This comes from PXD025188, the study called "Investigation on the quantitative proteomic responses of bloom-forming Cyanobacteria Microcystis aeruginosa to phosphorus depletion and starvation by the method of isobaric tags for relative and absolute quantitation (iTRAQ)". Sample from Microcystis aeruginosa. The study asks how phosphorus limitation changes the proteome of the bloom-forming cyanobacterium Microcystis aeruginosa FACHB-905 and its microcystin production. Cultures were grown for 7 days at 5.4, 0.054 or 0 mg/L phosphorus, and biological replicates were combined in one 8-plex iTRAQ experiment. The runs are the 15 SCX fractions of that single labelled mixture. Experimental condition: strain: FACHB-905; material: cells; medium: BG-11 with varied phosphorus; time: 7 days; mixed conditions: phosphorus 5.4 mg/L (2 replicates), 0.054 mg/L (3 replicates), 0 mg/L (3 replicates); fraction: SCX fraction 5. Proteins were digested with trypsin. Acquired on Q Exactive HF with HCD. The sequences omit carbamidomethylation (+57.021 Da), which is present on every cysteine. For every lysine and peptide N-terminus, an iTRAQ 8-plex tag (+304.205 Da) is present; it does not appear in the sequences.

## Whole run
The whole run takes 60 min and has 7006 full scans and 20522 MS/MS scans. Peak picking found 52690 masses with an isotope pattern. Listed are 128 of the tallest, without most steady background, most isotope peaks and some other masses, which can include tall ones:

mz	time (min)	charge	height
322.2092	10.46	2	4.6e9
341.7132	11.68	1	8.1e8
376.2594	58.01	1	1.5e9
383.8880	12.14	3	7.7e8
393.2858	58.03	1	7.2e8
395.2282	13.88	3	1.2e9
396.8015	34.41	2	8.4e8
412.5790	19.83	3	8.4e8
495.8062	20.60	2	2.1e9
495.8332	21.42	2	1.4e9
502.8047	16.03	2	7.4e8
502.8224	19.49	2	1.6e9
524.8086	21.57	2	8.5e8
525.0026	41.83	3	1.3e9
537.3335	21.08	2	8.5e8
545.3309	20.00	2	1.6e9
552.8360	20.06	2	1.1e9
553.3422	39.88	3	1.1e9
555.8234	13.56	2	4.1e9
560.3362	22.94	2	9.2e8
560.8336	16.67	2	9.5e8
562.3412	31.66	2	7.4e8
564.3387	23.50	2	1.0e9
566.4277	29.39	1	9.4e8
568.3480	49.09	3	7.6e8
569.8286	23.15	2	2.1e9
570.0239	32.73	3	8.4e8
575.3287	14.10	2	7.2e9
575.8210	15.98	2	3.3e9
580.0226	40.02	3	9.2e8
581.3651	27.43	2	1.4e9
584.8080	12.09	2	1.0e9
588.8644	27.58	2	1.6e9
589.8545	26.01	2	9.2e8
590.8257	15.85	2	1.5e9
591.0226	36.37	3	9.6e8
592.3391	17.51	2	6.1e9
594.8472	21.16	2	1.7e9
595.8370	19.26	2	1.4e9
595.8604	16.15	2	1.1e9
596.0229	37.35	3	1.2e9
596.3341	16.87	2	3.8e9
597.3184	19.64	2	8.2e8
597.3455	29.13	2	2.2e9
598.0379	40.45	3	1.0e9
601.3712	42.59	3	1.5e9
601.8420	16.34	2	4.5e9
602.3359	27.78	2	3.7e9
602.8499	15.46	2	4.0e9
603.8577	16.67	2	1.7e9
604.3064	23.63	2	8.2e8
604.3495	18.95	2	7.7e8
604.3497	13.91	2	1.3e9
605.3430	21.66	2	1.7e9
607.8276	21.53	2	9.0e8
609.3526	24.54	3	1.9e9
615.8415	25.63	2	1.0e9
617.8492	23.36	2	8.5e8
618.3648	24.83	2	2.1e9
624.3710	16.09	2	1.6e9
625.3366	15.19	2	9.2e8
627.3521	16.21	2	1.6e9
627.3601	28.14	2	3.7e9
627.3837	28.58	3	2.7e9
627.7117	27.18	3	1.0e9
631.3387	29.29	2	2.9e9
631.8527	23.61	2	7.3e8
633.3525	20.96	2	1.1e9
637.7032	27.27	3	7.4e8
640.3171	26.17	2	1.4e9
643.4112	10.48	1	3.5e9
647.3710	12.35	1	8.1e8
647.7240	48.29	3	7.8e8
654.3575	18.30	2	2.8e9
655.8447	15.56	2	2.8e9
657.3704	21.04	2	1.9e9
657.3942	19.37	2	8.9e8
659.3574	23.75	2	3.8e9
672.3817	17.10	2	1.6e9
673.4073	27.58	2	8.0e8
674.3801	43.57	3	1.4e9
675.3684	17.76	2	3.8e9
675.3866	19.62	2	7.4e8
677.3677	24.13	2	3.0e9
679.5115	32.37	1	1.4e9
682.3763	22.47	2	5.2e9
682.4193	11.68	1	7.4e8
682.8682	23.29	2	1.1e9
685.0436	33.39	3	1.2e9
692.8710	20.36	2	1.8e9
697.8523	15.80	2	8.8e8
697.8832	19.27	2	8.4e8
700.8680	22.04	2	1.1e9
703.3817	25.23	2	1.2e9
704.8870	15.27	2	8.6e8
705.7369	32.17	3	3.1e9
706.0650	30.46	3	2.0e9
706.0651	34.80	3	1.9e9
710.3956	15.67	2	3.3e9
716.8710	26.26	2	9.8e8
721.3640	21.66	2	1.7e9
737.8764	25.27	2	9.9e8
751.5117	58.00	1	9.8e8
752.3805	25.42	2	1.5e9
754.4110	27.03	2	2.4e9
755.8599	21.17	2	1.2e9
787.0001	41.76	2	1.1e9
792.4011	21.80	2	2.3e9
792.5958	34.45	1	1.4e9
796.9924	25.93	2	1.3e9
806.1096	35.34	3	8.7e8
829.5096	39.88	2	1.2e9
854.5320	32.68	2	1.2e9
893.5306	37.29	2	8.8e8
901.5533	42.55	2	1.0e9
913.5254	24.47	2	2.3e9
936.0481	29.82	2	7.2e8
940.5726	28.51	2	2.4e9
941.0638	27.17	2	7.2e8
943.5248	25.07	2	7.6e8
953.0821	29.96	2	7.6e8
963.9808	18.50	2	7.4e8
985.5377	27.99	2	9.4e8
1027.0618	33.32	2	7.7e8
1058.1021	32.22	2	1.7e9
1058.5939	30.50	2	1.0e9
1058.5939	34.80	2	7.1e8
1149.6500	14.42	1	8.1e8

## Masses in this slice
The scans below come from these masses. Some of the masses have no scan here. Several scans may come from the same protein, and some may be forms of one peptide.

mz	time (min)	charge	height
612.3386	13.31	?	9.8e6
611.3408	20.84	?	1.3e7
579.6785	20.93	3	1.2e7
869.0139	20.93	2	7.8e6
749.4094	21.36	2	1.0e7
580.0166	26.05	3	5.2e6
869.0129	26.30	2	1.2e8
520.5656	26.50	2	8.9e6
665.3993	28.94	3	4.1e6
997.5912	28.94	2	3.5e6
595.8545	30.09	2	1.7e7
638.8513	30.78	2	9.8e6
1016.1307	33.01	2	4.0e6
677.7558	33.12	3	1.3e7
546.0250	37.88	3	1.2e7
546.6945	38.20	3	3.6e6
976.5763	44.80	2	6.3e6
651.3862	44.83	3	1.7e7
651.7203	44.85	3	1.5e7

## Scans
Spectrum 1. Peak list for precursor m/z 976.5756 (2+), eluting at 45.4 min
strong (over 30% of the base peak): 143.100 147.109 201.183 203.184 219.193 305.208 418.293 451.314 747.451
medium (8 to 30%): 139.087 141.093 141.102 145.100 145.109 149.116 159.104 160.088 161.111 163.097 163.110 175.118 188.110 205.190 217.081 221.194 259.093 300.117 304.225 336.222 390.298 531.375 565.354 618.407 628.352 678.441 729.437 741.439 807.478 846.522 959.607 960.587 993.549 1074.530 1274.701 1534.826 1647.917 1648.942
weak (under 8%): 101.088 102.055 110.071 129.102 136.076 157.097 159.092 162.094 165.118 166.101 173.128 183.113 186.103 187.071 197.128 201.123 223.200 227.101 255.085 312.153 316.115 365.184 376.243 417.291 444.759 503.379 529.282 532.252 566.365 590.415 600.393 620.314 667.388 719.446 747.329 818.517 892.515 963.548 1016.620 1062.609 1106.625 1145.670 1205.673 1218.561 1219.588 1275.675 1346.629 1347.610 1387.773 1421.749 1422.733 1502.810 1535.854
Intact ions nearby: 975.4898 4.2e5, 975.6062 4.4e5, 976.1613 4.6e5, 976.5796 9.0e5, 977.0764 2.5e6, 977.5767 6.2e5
Assigned peaks: 451.314 = y1 +K; 565.354 = y2 +N; 678.441 = y3 +L; 807.478 = y4 +E; 993.549 = y6 +GE; 1106.625 = y7 +L; 1205.673 = y8 +V; 1421.749 = y10 +SE; 1534.826 = y11 +L; 418.293 = b1 +I; 531.375 = b2 +L; 618.407 = b3 +S; 747.451 = b4 +E; 846.522 = b5 +V; 959.607 = b6 +L; 1016.620 = b7 +G; 1145.670 = b8 +E; 1274.701 = b9 +E; 1387.773 = b10 +L; 600.393 = b3-18; 729.437 = b4-18; 390.298 = a1; 503.379 = a2; 590.415 = a3; 818.517 = a5; 102.055 = Imm-E; 305.208 = intact tag
Leading candidate: ILSEVLGEELNK [almost certain, 99%]
From: vWA-MoxR associated protein N-terminal HTH domain-containing protein (MAE_18210, B0JWG3)

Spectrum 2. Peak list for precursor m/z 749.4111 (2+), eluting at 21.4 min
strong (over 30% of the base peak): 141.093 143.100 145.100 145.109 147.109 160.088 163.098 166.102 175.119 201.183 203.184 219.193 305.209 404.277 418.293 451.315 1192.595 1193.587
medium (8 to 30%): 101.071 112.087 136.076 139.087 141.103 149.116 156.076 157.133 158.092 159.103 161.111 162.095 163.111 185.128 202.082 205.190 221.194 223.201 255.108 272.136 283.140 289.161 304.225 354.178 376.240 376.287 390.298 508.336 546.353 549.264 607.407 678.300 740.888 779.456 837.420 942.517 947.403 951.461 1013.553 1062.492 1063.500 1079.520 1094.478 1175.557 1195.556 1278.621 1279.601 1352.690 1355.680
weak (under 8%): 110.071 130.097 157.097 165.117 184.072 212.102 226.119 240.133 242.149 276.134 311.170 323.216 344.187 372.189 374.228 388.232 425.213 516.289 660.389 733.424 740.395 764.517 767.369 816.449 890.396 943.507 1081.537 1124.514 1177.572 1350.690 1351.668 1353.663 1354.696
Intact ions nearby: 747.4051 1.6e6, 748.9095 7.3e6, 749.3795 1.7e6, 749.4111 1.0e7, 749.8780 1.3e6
Assigned peaks: 175.119 = y1 +R; 289.161 = y2 +N; 388.232 = y3 +V; 516.289 = y4 +Q; 837.420 = y7 +SSF; 951.461 = y8 +N; 1079.520 = y9 +Q; 418.293 = b1 +L; 546.353 = b2 +Q; 660.389 = b3 +N; 158.092 = y1-17; 272.136 = y2-17; 1062.492 = y9-17; 816.449 = b5-18; 390.298 = a1; 740.395 = parent-17(2+); 101.071 = Imm-Q; 112.087 = Imm-R-17; 1063.500 = y9-17+i
Leading candidate: LQNSSFQVNR as its M+1 isotope [almost certain, 99%]
From: AAA+ ATPase domain-containing protein (MAE_47850, B0JVL4)

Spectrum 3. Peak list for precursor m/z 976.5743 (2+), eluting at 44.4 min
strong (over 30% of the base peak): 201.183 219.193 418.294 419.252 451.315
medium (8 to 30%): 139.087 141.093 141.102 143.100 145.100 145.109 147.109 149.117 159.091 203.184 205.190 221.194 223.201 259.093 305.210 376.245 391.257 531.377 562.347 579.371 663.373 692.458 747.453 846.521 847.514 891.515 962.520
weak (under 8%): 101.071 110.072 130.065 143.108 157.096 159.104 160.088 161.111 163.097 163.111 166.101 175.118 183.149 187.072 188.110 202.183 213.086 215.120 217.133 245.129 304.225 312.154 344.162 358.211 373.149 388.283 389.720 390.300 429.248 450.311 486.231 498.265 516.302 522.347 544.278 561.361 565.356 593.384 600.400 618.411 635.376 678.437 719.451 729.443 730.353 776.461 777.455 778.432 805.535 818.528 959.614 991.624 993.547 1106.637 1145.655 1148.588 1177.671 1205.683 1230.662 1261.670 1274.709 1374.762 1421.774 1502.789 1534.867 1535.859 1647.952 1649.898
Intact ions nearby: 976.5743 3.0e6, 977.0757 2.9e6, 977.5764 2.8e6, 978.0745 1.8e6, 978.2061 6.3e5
The same precursor as scan 1. The peaks in common include scan 1's b9, y1, y2, y3, y6, y7, y8 and y10.
Assigned peaks: 451.315 = y1 +K; 565.356 = y2 +N; 678.437 = y3 +L; 993.547 = y6 +GEE; 1106.637 = y7 +L; 1205.683 = y8 +V; 1421.774 = y10 +SE; 1534.867 = y11 +L; 418.294 = b1 +I; 531.377 = b2 +L; 618.411 = b3 +S; 747.453 = b4 +E; 846.521 = b5 +V; 959.614 = b6 +L; 1145.655 = b8 +GE; 1274.709 = b9 +E; 600.400 = b3-18; 729.443 = b4-18; 390.300 = a1; 818.528 = a5; 305.210 = intact tag; 1535.859 = y11+i
Leading candidate: ILSEVLGEELNK [almost certain, 99%]
From: vWA-MoxR associated protein N-terminal HTH domain-containing protein (MAE_18210, B0JWG3)
Probably co-isolated: NPFLADWLIQK, charge 2, m/z 977.08; its peaks: 579.371 = y2; 663.373 = b3; 692.458 = y3; 776.461 = b4; 962.520 = b6; 991.624 = y5; 1374.762 = b9

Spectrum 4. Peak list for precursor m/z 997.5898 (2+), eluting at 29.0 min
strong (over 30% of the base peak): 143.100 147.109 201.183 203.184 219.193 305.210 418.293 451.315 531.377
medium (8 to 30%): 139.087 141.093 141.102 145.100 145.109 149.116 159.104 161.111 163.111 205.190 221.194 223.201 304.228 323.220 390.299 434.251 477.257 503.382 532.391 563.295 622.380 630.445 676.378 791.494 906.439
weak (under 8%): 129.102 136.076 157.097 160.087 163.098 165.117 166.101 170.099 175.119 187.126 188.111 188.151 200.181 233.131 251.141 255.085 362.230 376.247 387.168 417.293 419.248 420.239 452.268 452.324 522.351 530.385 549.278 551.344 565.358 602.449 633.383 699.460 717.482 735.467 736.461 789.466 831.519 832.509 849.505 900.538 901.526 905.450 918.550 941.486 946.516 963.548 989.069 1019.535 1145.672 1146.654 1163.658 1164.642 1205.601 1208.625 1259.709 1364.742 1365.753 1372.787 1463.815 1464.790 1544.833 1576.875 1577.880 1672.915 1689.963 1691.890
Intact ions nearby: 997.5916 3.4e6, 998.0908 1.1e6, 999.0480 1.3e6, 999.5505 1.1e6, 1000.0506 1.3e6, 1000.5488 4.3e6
Assigned peaks: 451.315 = y1 +K; 565.358 = y2 +N; 622.380 = y3 +G; 735.467 = y4 +L; 849.505 = y5 +N; 963.548 = y6 +N; 1163.658 = y8 +SI; 1364.742 = y10 +SN; 1463.815 = y11 +V; 1576.875 = y12 +I; 418.293 = b1 +L; 531.377 = b2 +I; 630.445 = b3 +V; 717.482 = b4 +S; 831.519 = b5 +N; 918.550 = b6 +S; 1145.672 = b8 +IN; 1259.709 = b9 +N; 1372.787 = b10 +L; 946.516 = y6-17; 699.460 = b4-18; 900.538 = b6-18; 901.526 = b6-17; 390.299 = a1; 503.382 = a2; 602.449 = a3; 989.069 = parent-17(2+); 305.210 = intact tag; 1365.753 = y10+i; 1577.880 = y12+i
Leading candidate: LIVSNSINNLGNK [almost certain, 99%]
From: vWA-MoxR associated protein N-terminal HTH domain-containing protein (MAE_18210, B0JWG3)

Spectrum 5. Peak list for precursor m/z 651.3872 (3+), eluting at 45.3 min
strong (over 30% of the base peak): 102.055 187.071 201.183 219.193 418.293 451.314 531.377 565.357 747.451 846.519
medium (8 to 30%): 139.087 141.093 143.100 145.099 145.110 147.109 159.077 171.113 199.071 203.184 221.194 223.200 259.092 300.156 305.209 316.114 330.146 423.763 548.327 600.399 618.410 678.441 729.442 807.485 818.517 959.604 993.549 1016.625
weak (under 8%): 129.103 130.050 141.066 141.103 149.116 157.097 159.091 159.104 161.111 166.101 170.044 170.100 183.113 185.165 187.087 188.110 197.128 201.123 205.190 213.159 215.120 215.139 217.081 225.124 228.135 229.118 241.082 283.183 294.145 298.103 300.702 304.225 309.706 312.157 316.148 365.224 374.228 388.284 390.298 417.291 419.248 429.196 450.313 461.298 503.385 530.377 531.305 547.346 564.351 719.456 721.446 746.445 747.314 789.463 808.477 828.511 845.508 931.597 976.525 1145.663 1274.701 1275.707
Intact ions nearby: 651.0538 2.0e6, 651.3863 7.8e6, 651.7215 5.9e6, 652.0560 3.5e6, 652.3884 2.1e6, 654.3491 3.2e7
Same neutral mass as scan 1, at another charge and at about the same time. Recurring here: scan 1's b7, b8, b9, y1, y2, y3, y4 and y6.
Assigned peaks: 451.314 = y1 +K; 565.357 = y2 +N; 283.183 = y2(2+); 678.441 = y3 +L; 807.485 = y4 +E; 993.549 = y6 +GE; 418.293 = b1 +I; 531.377 = b2 +L; 618.410 = b3 +S; 747.451 = b4 +E; 846.519 = b5 +V; 959.604 = b6 +L; 1016.625 = b7 +G; 1145.663 = b8 +E; 1274.701 = b9 +E; 547.346 = y2-18; 548.327 = y2-17; 789.463 = y4-18; 976.525 = y6-17; 600.399 = b3-18; 729.442 = b4-18; 828.511 = b5-18; 390.298 = a1; 503.385 = a2; 719.456 = a4; 159.077 = GE-28 internal; 171.113 = LG internal; 183.113 = LS-18 internal; 185.165 = VL-28 internal; 187.071 = GE internal; 199.071 = SE-18 internal; 201.123 = LS internal; 213.159 = VL internal; 217.081 = SE internal; 228.135 = LN internal; 229.118 = EV internal; 241.082 = EE-18 internal; 259.092 = EE internal; 298.103 = GEE-18 internal; 300.156 = LGE internal; 316.114 = GEE internal; 316.148 = SEV internal; 429.196 = LGEE internal; 102.055 = Imm-E; 305.209 = intact tag; 1275.707 = b9+i
Leading candidate: ILSEVLGEELNK [almost certain, 99%]
From: vWA-MoxR associated protein N-terminal HTH domain-containing protein (MAE_18210, B0JWG3)

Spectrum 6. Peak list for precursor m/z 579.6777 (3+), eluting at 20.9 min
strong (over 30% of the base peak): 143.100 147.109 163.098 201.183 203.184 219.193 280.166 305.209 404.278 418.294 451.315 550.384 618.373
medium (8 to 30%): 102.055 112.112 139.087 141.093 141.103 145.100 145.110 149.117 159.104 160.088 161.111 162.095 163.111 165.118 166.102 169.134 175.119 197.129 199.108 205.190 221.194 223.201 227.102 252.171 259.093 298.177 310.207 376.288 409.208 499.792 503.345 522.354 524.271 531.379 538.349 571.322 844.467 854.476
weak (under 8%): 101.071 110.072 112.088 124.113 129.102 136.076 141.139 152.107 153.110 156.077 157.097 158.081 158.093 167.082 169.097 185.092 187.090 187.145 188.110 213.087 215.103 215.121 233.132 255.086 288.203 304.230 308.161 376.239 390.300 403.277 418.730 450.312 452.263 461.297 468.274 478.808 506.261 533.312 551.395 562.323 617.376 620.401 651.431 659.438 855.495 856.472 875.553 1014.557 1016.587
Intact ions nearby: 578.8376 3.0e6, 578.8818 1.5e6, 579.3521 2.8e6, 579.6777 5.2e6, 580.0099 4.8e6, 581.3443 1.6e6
Assigned peaks: 451.315 = y1 +K; 550.384 = y2 +V; 404.278 = b1 +V; 503.345 = b2 +V; 618.373 = b3 +D; 844.467 = b5 +PE; 875.553 = y5-18; 376.288 = a1; 102.055 = Imm-E; 305.209 = intact tag
Leading candidate: VVDPEETLVK [highly likely, 95%]
From: ATP-dependent 6-phosphofructokinase (pfkA, B0JY55)

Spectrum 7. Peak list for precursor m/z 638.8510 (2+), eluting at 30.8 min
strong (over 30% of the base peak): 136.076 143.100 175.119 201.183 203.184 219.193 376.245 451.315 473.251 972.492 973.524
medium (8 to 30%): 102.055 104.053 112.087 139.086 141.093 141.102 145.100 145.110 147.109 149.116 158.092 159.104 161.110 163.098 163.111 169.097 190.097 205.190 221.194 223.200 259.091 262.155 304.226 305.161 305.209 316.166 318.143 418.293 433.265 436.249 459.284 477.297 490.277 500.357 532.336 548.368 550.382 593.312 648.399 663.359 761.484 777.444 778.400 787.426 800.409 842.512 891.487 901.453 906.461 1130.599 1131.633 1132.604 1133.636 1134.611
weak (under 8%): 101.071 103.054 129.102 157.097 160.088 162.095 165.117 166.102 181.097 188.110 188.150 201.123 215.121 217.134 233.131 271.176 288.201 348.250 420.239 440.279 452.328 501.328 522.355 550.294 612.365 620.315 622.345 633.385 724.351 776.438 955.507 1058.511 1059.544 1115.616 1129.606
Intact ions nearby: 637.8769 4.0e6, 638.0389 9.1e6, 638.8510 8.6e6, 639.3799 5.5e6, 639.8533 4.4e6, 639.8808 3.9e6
Assigned peaks: 175.119 = y1 +R; 490.277 = y4 +PAF; 800.409 = y6 +YF; 901.453 = y7 +T; 376.245 = b1 +A; 477.297 = b2 +T; 787.426 = b4 +YF; 955.507 = b6 +PA; 158.092 = y1-17; 305.161 = y2-17; 473.251 = y4-17; 620.315 = y5-17; 459.284 = b2-18; 622.345 = b3-18; 348.250 = a1; 612.365 = a3; 316.166 = FPA internal; 112.087 = Imm-R-17; 136.076 = Imm-Y; 305.209 = intact tag
Leading candidate: ATYFPAFR [almost certain, 98%]
From: AAA+ ATPase domain-containing protein (MAE_47850, B0JVL4)

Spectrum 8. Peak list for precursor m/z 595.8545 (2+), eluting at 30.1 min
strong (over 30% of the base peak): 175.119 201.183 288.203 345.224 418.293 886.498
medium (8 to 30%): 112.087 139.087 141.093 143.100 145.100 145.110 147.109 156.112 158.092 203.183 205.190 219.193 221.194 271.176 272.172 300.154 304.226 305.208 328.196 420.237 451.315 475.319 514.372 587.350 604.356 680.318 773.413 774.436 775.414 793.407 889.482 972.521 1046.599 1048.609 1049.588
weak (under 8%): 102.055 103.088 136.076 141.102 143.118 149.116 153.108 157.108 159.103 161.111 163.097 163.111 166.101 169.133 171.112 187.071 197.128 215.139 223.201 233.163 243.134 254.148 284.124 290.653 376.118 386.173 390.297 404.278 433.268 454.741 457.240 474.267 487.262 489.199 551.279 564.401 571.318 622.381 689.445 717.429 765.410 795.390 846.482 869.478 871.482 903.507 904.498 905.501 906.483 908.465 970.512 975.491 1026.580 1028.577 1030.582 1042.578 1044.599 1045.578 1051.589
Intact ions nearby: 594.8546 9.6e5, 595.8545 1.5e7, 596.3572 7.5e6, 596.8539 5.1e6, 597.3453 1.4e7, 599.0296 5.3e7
Assigned peaks: 175.119 = y1 +R; 288.203 = y2 +L; 345.224 = y3 +G; 474.267 = y4 +E; 587.350 = y5 +I; 773.413 = y7 +GE; 418.293 = b1 +L; 475.319 = b2 +G; 604.356 = b3 +E; 846.482 = b5 +IE; 903.507 = b6 +G; 157.108 = y1-18; 158.092 = y1-17; 271.176 = y2-17; 328.196 = y3-17; 457.240 = y4-17; 390.297 = a1; 300.154 = GEI internal; 102.055 = Imm-E; 112.087 = Imm-R-17
Leading candidate: LGEIEGLR [almost certain, 99%]
From: cysteine desulfurase (nifS, B0JGC3)

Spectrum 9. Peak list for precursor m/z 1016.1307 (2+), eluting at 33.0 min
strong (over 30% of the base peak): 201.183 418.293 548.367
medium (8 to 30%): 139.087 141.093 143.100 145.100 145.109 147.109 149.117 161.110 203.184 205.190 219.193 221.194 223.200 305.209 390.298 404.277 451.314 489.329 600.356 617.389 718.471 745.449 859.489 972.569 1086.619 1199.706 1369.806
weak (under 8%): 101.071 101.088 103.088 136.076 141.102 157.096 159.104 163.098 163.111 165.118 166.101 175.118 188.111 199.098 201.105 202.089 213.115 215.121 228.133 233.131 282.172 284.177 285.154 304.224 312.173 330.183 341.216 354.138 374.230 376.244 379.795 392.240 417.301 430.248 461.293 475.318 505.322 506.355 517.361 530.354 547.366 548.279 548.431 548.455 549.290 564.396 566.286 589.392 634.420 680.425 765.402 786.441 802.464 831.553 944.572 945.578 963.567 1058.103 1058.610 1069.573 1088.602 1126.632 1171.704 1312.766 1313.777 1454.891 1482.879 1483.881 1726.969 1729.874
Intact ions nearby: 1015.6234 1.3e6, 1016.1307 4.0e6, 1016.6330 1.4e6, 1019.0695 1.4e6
Assigned peaks: 451.314 = y1 +K; 548.367 = y2 +P; 718.471 = y4 +GI; 831.553 = y5 +I; 418.293 = b1 +I; 489.329 = b2 +A; 617.389 = b3 +Q; 745.449 = b4 +Q; 802.464 = b5 +G; 859.489 = b6 +G; 972.569 = b7 +I; 1086.619 = b8 +N; 1199.706 = b9 +L; 1312.766 = b10 +I; 1369.806 = b11 +G; 1482.879 = b12 +I; 530.354 = y2-18; 600.356 = b3-17; 1069.573 = b8-17; 390.298 = a1; 589.392 = a3; 944.572 = a7; 1171.704 = a9; 1454.891 = a12; 228.133 = IN internal; 285.154 = GIN internal; 341.216 = INL internal; 101.071 = Imm-Q; 305.209 = intact tag; 945.578 = a7+i; 1313.777 = b10+i; 1483.881 = b12+i
Leading candidate: IAQQGGINLIGIPK as its M+1 isotope [almost certain, 99%]
From: ATP-dependent 6-phosphofructokinase (pfkA, B0JY55)

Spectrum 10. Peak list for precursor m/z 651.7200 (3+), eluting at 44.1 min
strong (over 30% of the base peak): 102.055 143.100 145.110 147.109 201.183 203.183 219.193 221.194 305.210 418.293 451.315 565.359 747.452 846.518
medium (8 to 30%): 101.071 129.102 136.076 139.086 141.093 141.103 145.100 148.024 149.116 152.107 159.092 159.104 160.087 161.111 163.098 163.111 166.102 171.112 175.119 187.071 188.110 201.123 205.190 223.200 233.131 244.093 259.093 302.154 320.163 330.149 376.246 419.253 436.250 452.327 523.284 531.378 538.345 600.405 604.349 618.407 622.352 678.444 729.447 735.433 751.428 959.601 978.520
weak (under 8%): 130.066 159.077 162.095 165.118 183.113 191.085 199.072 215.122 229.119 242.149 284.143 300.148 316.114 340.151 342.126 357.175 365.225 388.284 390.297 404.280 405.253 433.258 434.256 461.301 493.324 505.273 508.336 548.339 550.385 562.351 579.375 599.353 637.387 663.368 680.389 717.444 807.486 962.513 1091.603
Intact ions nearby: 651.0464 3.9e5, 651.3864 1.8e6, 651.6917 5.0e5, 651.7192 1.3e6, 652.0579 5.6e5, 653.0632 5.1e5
Assigned peaks: 451.315 = y1 +K; 565.359 = y2 +N; 678.444 = y3 +L; 807.486 = y4 +E; 418.293 = b1 +I; 531.378 = b2 +L; 618.407 = b3 +S; 747.452 = b4 +E; 846.518 = b5 +V; 959.601 = b6 +L; 600.405 = b3-18; 729.447 = b4-18; 390.297 = a1; 316.114 = GEE internal; 357.175 = ELN internal; 102.055 = Imm-E; 305.210 = intact tag
Leading candidate: ILSEVLGEELNK as its M+1 isotope [almost certain, 99%]
From: vWA-MoxR associated protein N-terminal HTH domain-containing protein (MAE_18210, B0JWG3)

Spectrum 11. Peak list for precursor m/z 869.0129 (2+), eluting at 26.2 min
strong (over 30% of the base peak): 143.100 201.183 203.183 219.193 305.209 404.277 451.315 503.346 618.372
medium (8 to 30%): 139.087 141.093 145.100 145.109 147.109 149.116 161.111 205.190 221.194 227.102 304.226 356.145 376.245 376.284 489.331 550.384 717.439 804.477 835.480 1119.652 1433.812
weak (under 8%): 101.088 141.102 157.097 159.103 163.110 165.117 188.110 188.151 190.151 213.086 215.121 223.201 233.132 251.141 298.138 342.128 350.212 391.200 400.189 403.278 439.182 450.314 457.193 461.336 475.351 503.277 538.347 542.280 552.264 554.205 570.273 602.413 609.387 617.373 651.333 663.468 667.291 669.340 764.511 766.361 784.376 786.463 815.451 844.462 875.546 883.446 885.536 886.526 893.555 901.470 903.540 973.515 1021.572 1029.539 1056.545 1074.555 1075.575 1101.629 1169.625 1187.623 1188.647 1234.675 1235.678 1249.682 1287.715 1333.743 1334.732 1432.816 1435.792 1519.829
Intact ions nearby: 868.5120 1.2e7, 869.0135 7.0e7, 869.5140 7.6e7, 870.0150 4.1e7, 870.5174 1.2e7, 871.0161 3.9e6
Same neutral mass as scan 6, at another charge, but 5 min later. Recurring here: that scan's b1, b2, b3, b5, y1 and y2.
Assigned peaks: 451.315 = y1 +K; 550.384 = y2 +V; 663.468 = y3 +L; 764.511 = y4 +T; 893.555 = y5 +E; 1119.652 = y7 +PE; 1234.675 = y8 +D; 1333.743 = y9 +V; 404.277 = b1 +V; 503.346 = b2 +V; 618.372 = b3 +D; 844.462 = b5 +PE; 973.515 = b6 +E; 1074.555 = b7 +T; 875.546 = y5-18; 1101.629 = y7-18; 1056.545 = b7-18; 1169.625 = b8-18; 376.284 = a1; 475.351 = a2; 342.128 = DPE internal; 356.145 = PEE internal; 457.193 = PEET internal; 570.273 = PEETL internal; 669.340 = PEETLV internal; 305.209 = intact tag; 1235.678 = y8+i
Leading candidate: VVDPEETLVK [almost certain, 99%]
From: ATP-dependent 6-phosphofructokinase (pfkA, B0JY55)

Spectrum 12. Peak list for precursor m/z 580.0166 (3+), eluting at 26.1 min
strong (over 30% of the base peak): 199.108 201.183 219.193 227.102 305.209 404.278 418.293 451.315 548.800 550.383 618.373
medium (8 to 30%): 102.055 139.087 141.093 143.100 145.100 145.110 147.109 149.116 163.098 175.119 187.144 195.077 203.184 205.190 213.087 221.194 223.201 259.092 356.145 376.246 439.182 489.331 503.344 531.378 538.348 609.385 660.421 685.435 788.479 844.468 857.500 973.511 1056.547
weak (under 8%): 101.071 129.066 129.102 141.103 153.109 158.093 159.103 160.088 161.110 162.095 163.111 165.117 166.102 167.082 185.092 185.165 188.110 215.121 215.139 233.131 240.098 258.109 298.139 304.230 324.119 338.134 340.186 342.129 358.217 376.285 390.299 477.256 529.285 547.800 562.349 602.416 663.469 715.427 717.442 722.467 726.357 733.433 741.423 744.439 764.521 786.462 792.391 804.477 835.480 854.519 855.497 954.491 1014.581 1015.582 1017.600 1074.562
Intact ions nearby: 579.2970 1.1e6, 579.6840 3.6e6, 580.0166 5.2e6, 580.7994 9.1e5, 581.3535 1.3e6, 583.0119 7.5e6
Assigned peaks: 451.315 = y1 +K; 550.383 = y2 +V; 663.469 = y3 +L; 764.521 = y4 +T; 404.278 = b1 +V; 503.344 = b2 +V; 618.373 = b3 +D; 715.427 = b4 +P; 844.468 = b5 +E; 973.511 = b6 +E; 1074.562 = b7 +T; 1056.547 = b7-18; 376.285 = a1; 324.119 = DPE-18 internal; 338.134 = PEE-18 internal; 342.129 = DPE internal; 356.145 = PEE internal; 102.055 = Imm-E; 305.209 = intact tag
Leading candidate: VVDPEETLVK as its M+1 isotope [almost certain, 99%]
From: ATP-dependent 6-phosphofructokinase (pfkA, B0JY55)

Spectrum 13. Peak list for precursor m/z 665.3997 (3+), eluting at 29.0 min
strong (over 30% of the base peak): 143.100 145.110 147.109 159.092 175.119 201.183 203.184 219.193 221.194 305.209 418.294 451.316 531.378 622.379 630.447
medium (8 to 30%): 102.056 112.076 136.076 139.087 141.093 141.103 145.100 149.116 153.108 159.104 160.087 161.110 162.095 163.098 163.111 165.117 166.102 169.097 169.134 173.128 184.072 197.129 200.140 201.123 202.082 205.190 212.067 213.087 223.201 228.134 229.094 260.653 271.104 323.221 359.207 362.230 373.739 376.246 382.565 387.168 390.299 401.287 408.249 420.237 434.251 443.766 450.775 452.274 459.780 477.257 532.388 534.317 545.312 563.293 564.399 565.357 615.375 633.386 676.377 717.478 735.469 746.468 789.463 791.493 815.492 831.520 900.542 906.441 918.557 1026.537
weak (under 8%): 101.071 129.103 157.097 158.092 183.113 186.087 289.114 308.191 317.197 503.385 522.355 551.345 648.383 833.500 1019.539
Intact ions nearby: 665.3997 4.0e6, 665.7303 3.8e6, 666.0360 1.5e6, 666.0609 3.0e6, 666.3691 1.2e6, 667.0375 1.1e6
The same neutral mass as scan 4, in a different charge state and at about the same time. Recurring here: that scan's b3, b4, b5, b6, y1, y2, y3 and y4.
Assigned peaks: 451.316 = y1 +K; 565.357 = y2 +N; 622.379 = y3 +G; 735.469 = y4 +L; 418.294 = b1 +L; 531.378 = b2 +I; 630.447 = b3 +V; 717.478 = b4 +S; 831.520 = b5 +N; 918.557 = b6 +S; 900.542 = b6-18; 390.299 = a1; 503.385 = a2; 271.104 = SNS-18 internal; 289.114 = SNS internal; 305.209 = intact tag
Leading candidate: LIVSNSINNLGNK [almost certain, 99%]
From: vWA-MoxR associated protein N-terminal HTH domain-containing protein (MAE_18210, B0JWG3)

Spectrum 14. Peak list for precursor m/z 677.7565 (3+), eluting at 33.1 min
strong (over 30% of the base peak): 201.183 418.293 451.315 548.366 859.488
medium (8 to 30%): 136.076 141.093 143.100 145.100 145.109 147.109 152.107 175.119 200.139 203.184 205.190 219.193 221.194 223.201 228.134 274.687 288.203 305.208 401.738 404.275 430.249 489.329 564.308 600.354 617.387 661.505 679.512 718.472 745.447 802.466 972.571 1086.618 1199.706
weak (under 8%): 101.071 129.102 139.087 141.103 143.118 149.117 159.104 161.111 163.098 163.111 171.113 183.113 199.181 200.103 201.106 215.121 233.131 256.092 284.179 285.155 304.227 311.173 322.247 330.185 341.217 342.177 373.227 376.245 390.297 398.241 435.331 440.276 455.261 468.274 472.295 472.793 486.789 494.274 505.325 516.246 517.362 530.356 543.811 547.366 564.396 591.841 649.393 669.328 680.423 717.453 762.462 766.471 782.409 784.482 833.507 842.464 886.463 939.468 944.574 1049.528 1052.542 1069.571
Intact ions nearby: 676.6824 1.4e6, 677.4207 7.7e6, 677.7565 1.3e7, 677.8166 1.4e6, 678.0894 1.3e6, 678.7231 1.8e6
Assigned peaks: 451.315 = y1 +K; 548.366 = y2 +P; 274.687 = y2(2+); 718.472 = y4 +GI; 418.293 = b1 +I; 489.329 = b2 +A; 617.387 = b3 +Q; 745.447 = b4 +Q; 802.466 = b5 +G; 859.488 = b6 +G; 972.571 = b7 +I; 1086.618 = b8 +N; 1199.706 = b9 +L; 530.356 = y2-18; 842.464 = b6-17; 390.297 = a1; 717.453 = a4; 944.574 = a7; 228.134 = GGI internal; 285.155 = GIN internal; 341.217 = INL internal; 342.177 = GGIN internal; 101.071 = Imm-Q; 305.208 = intact tag
Leading candidate: IAQQGGINLIGIPK as its M+1 isotope [almost certain, 99%]
From: ATP-dependent 6-phosphofructokinase (pfkA, B0JY55)

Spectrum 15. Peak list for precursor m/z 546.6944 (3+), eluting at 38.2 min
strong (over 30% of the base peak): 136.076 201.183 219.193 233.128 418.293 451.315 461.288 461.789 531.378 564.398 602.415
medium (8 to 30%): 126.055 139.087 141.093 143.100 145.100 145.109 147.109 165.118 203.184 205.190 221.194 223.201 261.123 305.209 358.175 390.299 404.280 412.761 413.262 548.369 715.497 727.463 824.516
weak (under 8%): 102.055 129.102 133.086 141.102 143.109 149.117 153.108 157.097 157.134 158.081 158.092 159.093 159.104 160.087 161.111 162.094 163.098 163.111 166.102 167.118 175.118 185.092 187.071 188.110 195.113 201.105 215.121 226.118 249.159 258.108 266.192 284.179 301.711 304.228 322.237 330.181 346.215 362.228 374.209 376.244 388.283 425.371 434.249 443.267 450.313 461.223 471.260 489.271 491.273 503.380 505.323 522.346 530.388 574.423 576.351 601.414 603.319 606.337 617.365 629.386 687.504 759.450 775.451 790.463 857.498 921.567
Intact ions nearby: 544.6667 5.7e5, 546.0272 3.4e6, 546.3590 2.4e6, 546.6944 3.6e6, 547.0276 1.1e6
Assigned peaks: 451.315 = y1 +K; 564.398 = y2 +L; 727.463 = y3 +Y; 824.516 = y4 +P; 412.761 = y4(2+); 921.567 = y5 +P; 461.288 = y5(2+); 418.293 = b1 +L; 531.378 = b2 +I; 602.415 = b3 +A; 715.497 = b4 +I; 390.299 = a1; 503.380 = a2; 574.423 = a3; 687.504 = a4; 167.118 = PP-28 internal; 195.113 = PP internal; 233.128 = PY-28 internal; 261.123 = PY internal; 358.175 = PPY internal; 471.260 = IPPY internal; 136.076 = Imm-Y; 305.209 = intact tag; 413.262 = y4(2+)+i; 461.789 = y5(2+)+i
Leading candidate: LIAIPPYLK as its M+2 isotope [almost certain, 99%]
From: Uncharacterized protein (MAE_47320, B0JUV6)

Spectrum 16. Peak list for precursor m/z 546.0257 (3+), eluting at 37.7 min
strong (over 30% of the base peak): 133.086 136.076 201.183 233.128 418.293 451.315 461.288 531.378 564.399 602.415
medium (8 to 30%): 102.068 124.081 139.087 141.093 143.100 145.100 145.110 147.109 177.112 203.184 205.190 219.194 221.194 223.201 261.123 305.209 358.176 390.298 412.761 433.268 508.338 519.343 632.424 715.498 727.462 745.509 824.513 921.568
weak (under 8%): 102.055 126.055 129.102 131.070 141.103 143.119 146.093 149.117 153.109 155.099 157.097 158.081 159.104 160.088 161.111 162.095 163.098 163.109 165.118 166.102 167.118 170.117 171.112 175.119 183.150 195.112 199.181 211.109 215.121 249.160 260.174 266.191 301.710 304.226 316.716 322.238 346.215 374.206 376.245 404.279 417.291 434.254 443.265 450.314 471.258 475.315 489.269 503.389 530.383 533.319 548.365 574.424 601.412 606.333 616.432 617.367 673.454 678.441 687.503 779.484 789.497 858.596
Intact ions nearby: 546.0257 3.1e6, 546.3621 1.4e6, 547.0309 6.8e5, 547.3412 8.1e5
Assigned peaks: 451.315 = y1 +K; 564.399 = y2 +L; 727.462 = y3 +Y; 824.513 = y4 +P; 412.761 = y4(2+); 921.568 = y5 +P; 461.288 = y5(2+); 418.293 = b1 +L; 531.378 = b2 +I; 602.415 = b3 +A; 715.498 = b4 +I; 390.298 = a1; 574.424 = a3; 687.503 = a4; 167.118 = PP-28 internal; 195.112 = PP internal; 233.128 = PY-28 internal; 261.123 = PY internal; 358.176 = PPY internal; 374.206 = PYL internal; 471.258 = IPPY internal; 136.076 = Imm-Y; 305.209 = intact tag
Leading candidate: LIAIPPYLK [almost certain, 99%]
From: Uncharacterized protein (MAE_47320, B0JUV6)

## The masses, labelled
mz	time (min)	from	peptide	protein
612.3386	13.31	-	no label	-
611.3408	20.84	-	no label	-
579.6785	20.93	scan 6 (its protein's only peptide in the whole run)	VVDPEETLVK	pfkA (rests on one peptide)
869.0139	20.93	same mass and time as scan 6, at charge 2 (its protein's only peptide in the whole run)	VVDPEETLVK	pfkA (rests on one peptide)
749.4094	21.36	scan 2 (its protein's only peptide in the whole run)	LQNSSFQVNR as its M+1 isotope	AAA+ ATPase domain-containing protein (B0JVL4) (rests on one peptide)
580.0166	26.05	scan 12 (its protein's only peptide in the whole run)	VVDPEETLVK as its M+1 isotope	pfkA (rests on one peptide)
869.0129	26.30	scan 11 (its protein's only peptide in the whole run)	VVDPEETLVK	pfkA (rests on one peptide)
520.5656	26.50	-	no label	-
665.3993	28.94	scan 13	LIVSNSINNLGNK	vWA-MoxR associated protein N-terminal HTH domain-containing protein (B0JWG3)
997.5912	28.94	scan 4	LIVSNSINNLGNK	vWA-MoxR associated protein N-terminal HTH domain-containing protein (B0JWG3)
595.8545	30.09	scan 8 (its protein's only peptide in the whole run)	LGEIEGLR	nifS (rests on one peptide)
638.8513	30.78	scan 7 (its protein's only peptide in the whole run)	ATYFPAFR	AAA+ ATPase domain-containing protein (B0JVL4) (rests on one peptide)
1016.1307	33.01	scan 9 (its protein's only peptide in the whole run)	IAQQGGINLIGIPK as its M+1 isotope	pfkA (rests on one peptide)
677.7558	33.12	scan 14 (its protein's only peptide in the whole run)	IAQQGGINLIGIPK as its M+1 isotope	pfkA (rests on one peptide)
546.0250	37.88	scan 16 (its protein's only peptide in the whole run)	LIAIPPYLK	Uncharacterized protein (B0JUV6) (rests on one peptide)
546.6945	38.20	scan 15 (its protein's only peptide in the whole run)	LIAIPPYLK as its M+2 isotope	Uncharacterized protein (B0JUV6) (rests on one peptide)
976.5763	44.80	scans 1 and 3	ILSEVLGEELNK	vWA-MoxR associated protein N-terminal HTH domain-containing protein (B0JWG3)
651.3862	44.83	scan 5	ILSEVLGEELNK	vWA-MoxR associated protein N-terminal HTH domain-containing protein (B0JWG3)
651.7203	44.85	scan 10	ILSEVLGEELNK as its M+1 isotope	vWA-MoxR associated protein N-terminal HTH domain-containing protein (B0JWG3)

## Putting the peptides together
- Scans 1, 3, 4, 5, 10 and 13: 2 peptides of vWA-MoxR associated protein N-terminal HTH domain-containing protein (MAE_18210, B0JWG3). These scans cover residues 63-74 and 84-96 of its 166 residues.
- Scans 2 and 7: 2 peptides of AAA+ ATPase domain-containing protein (MAE_47850, B0JVL4). These scans cover residues 141-148 and 266-275 of its 476 residues.
- Scans 6, 9, 11, 12 and 14: 2 peptides of ATP-dependent 6-phosphofructokinase (pfkA, B0JY55). These scans cover residues 126-139 and 340-349 of its 360 residues.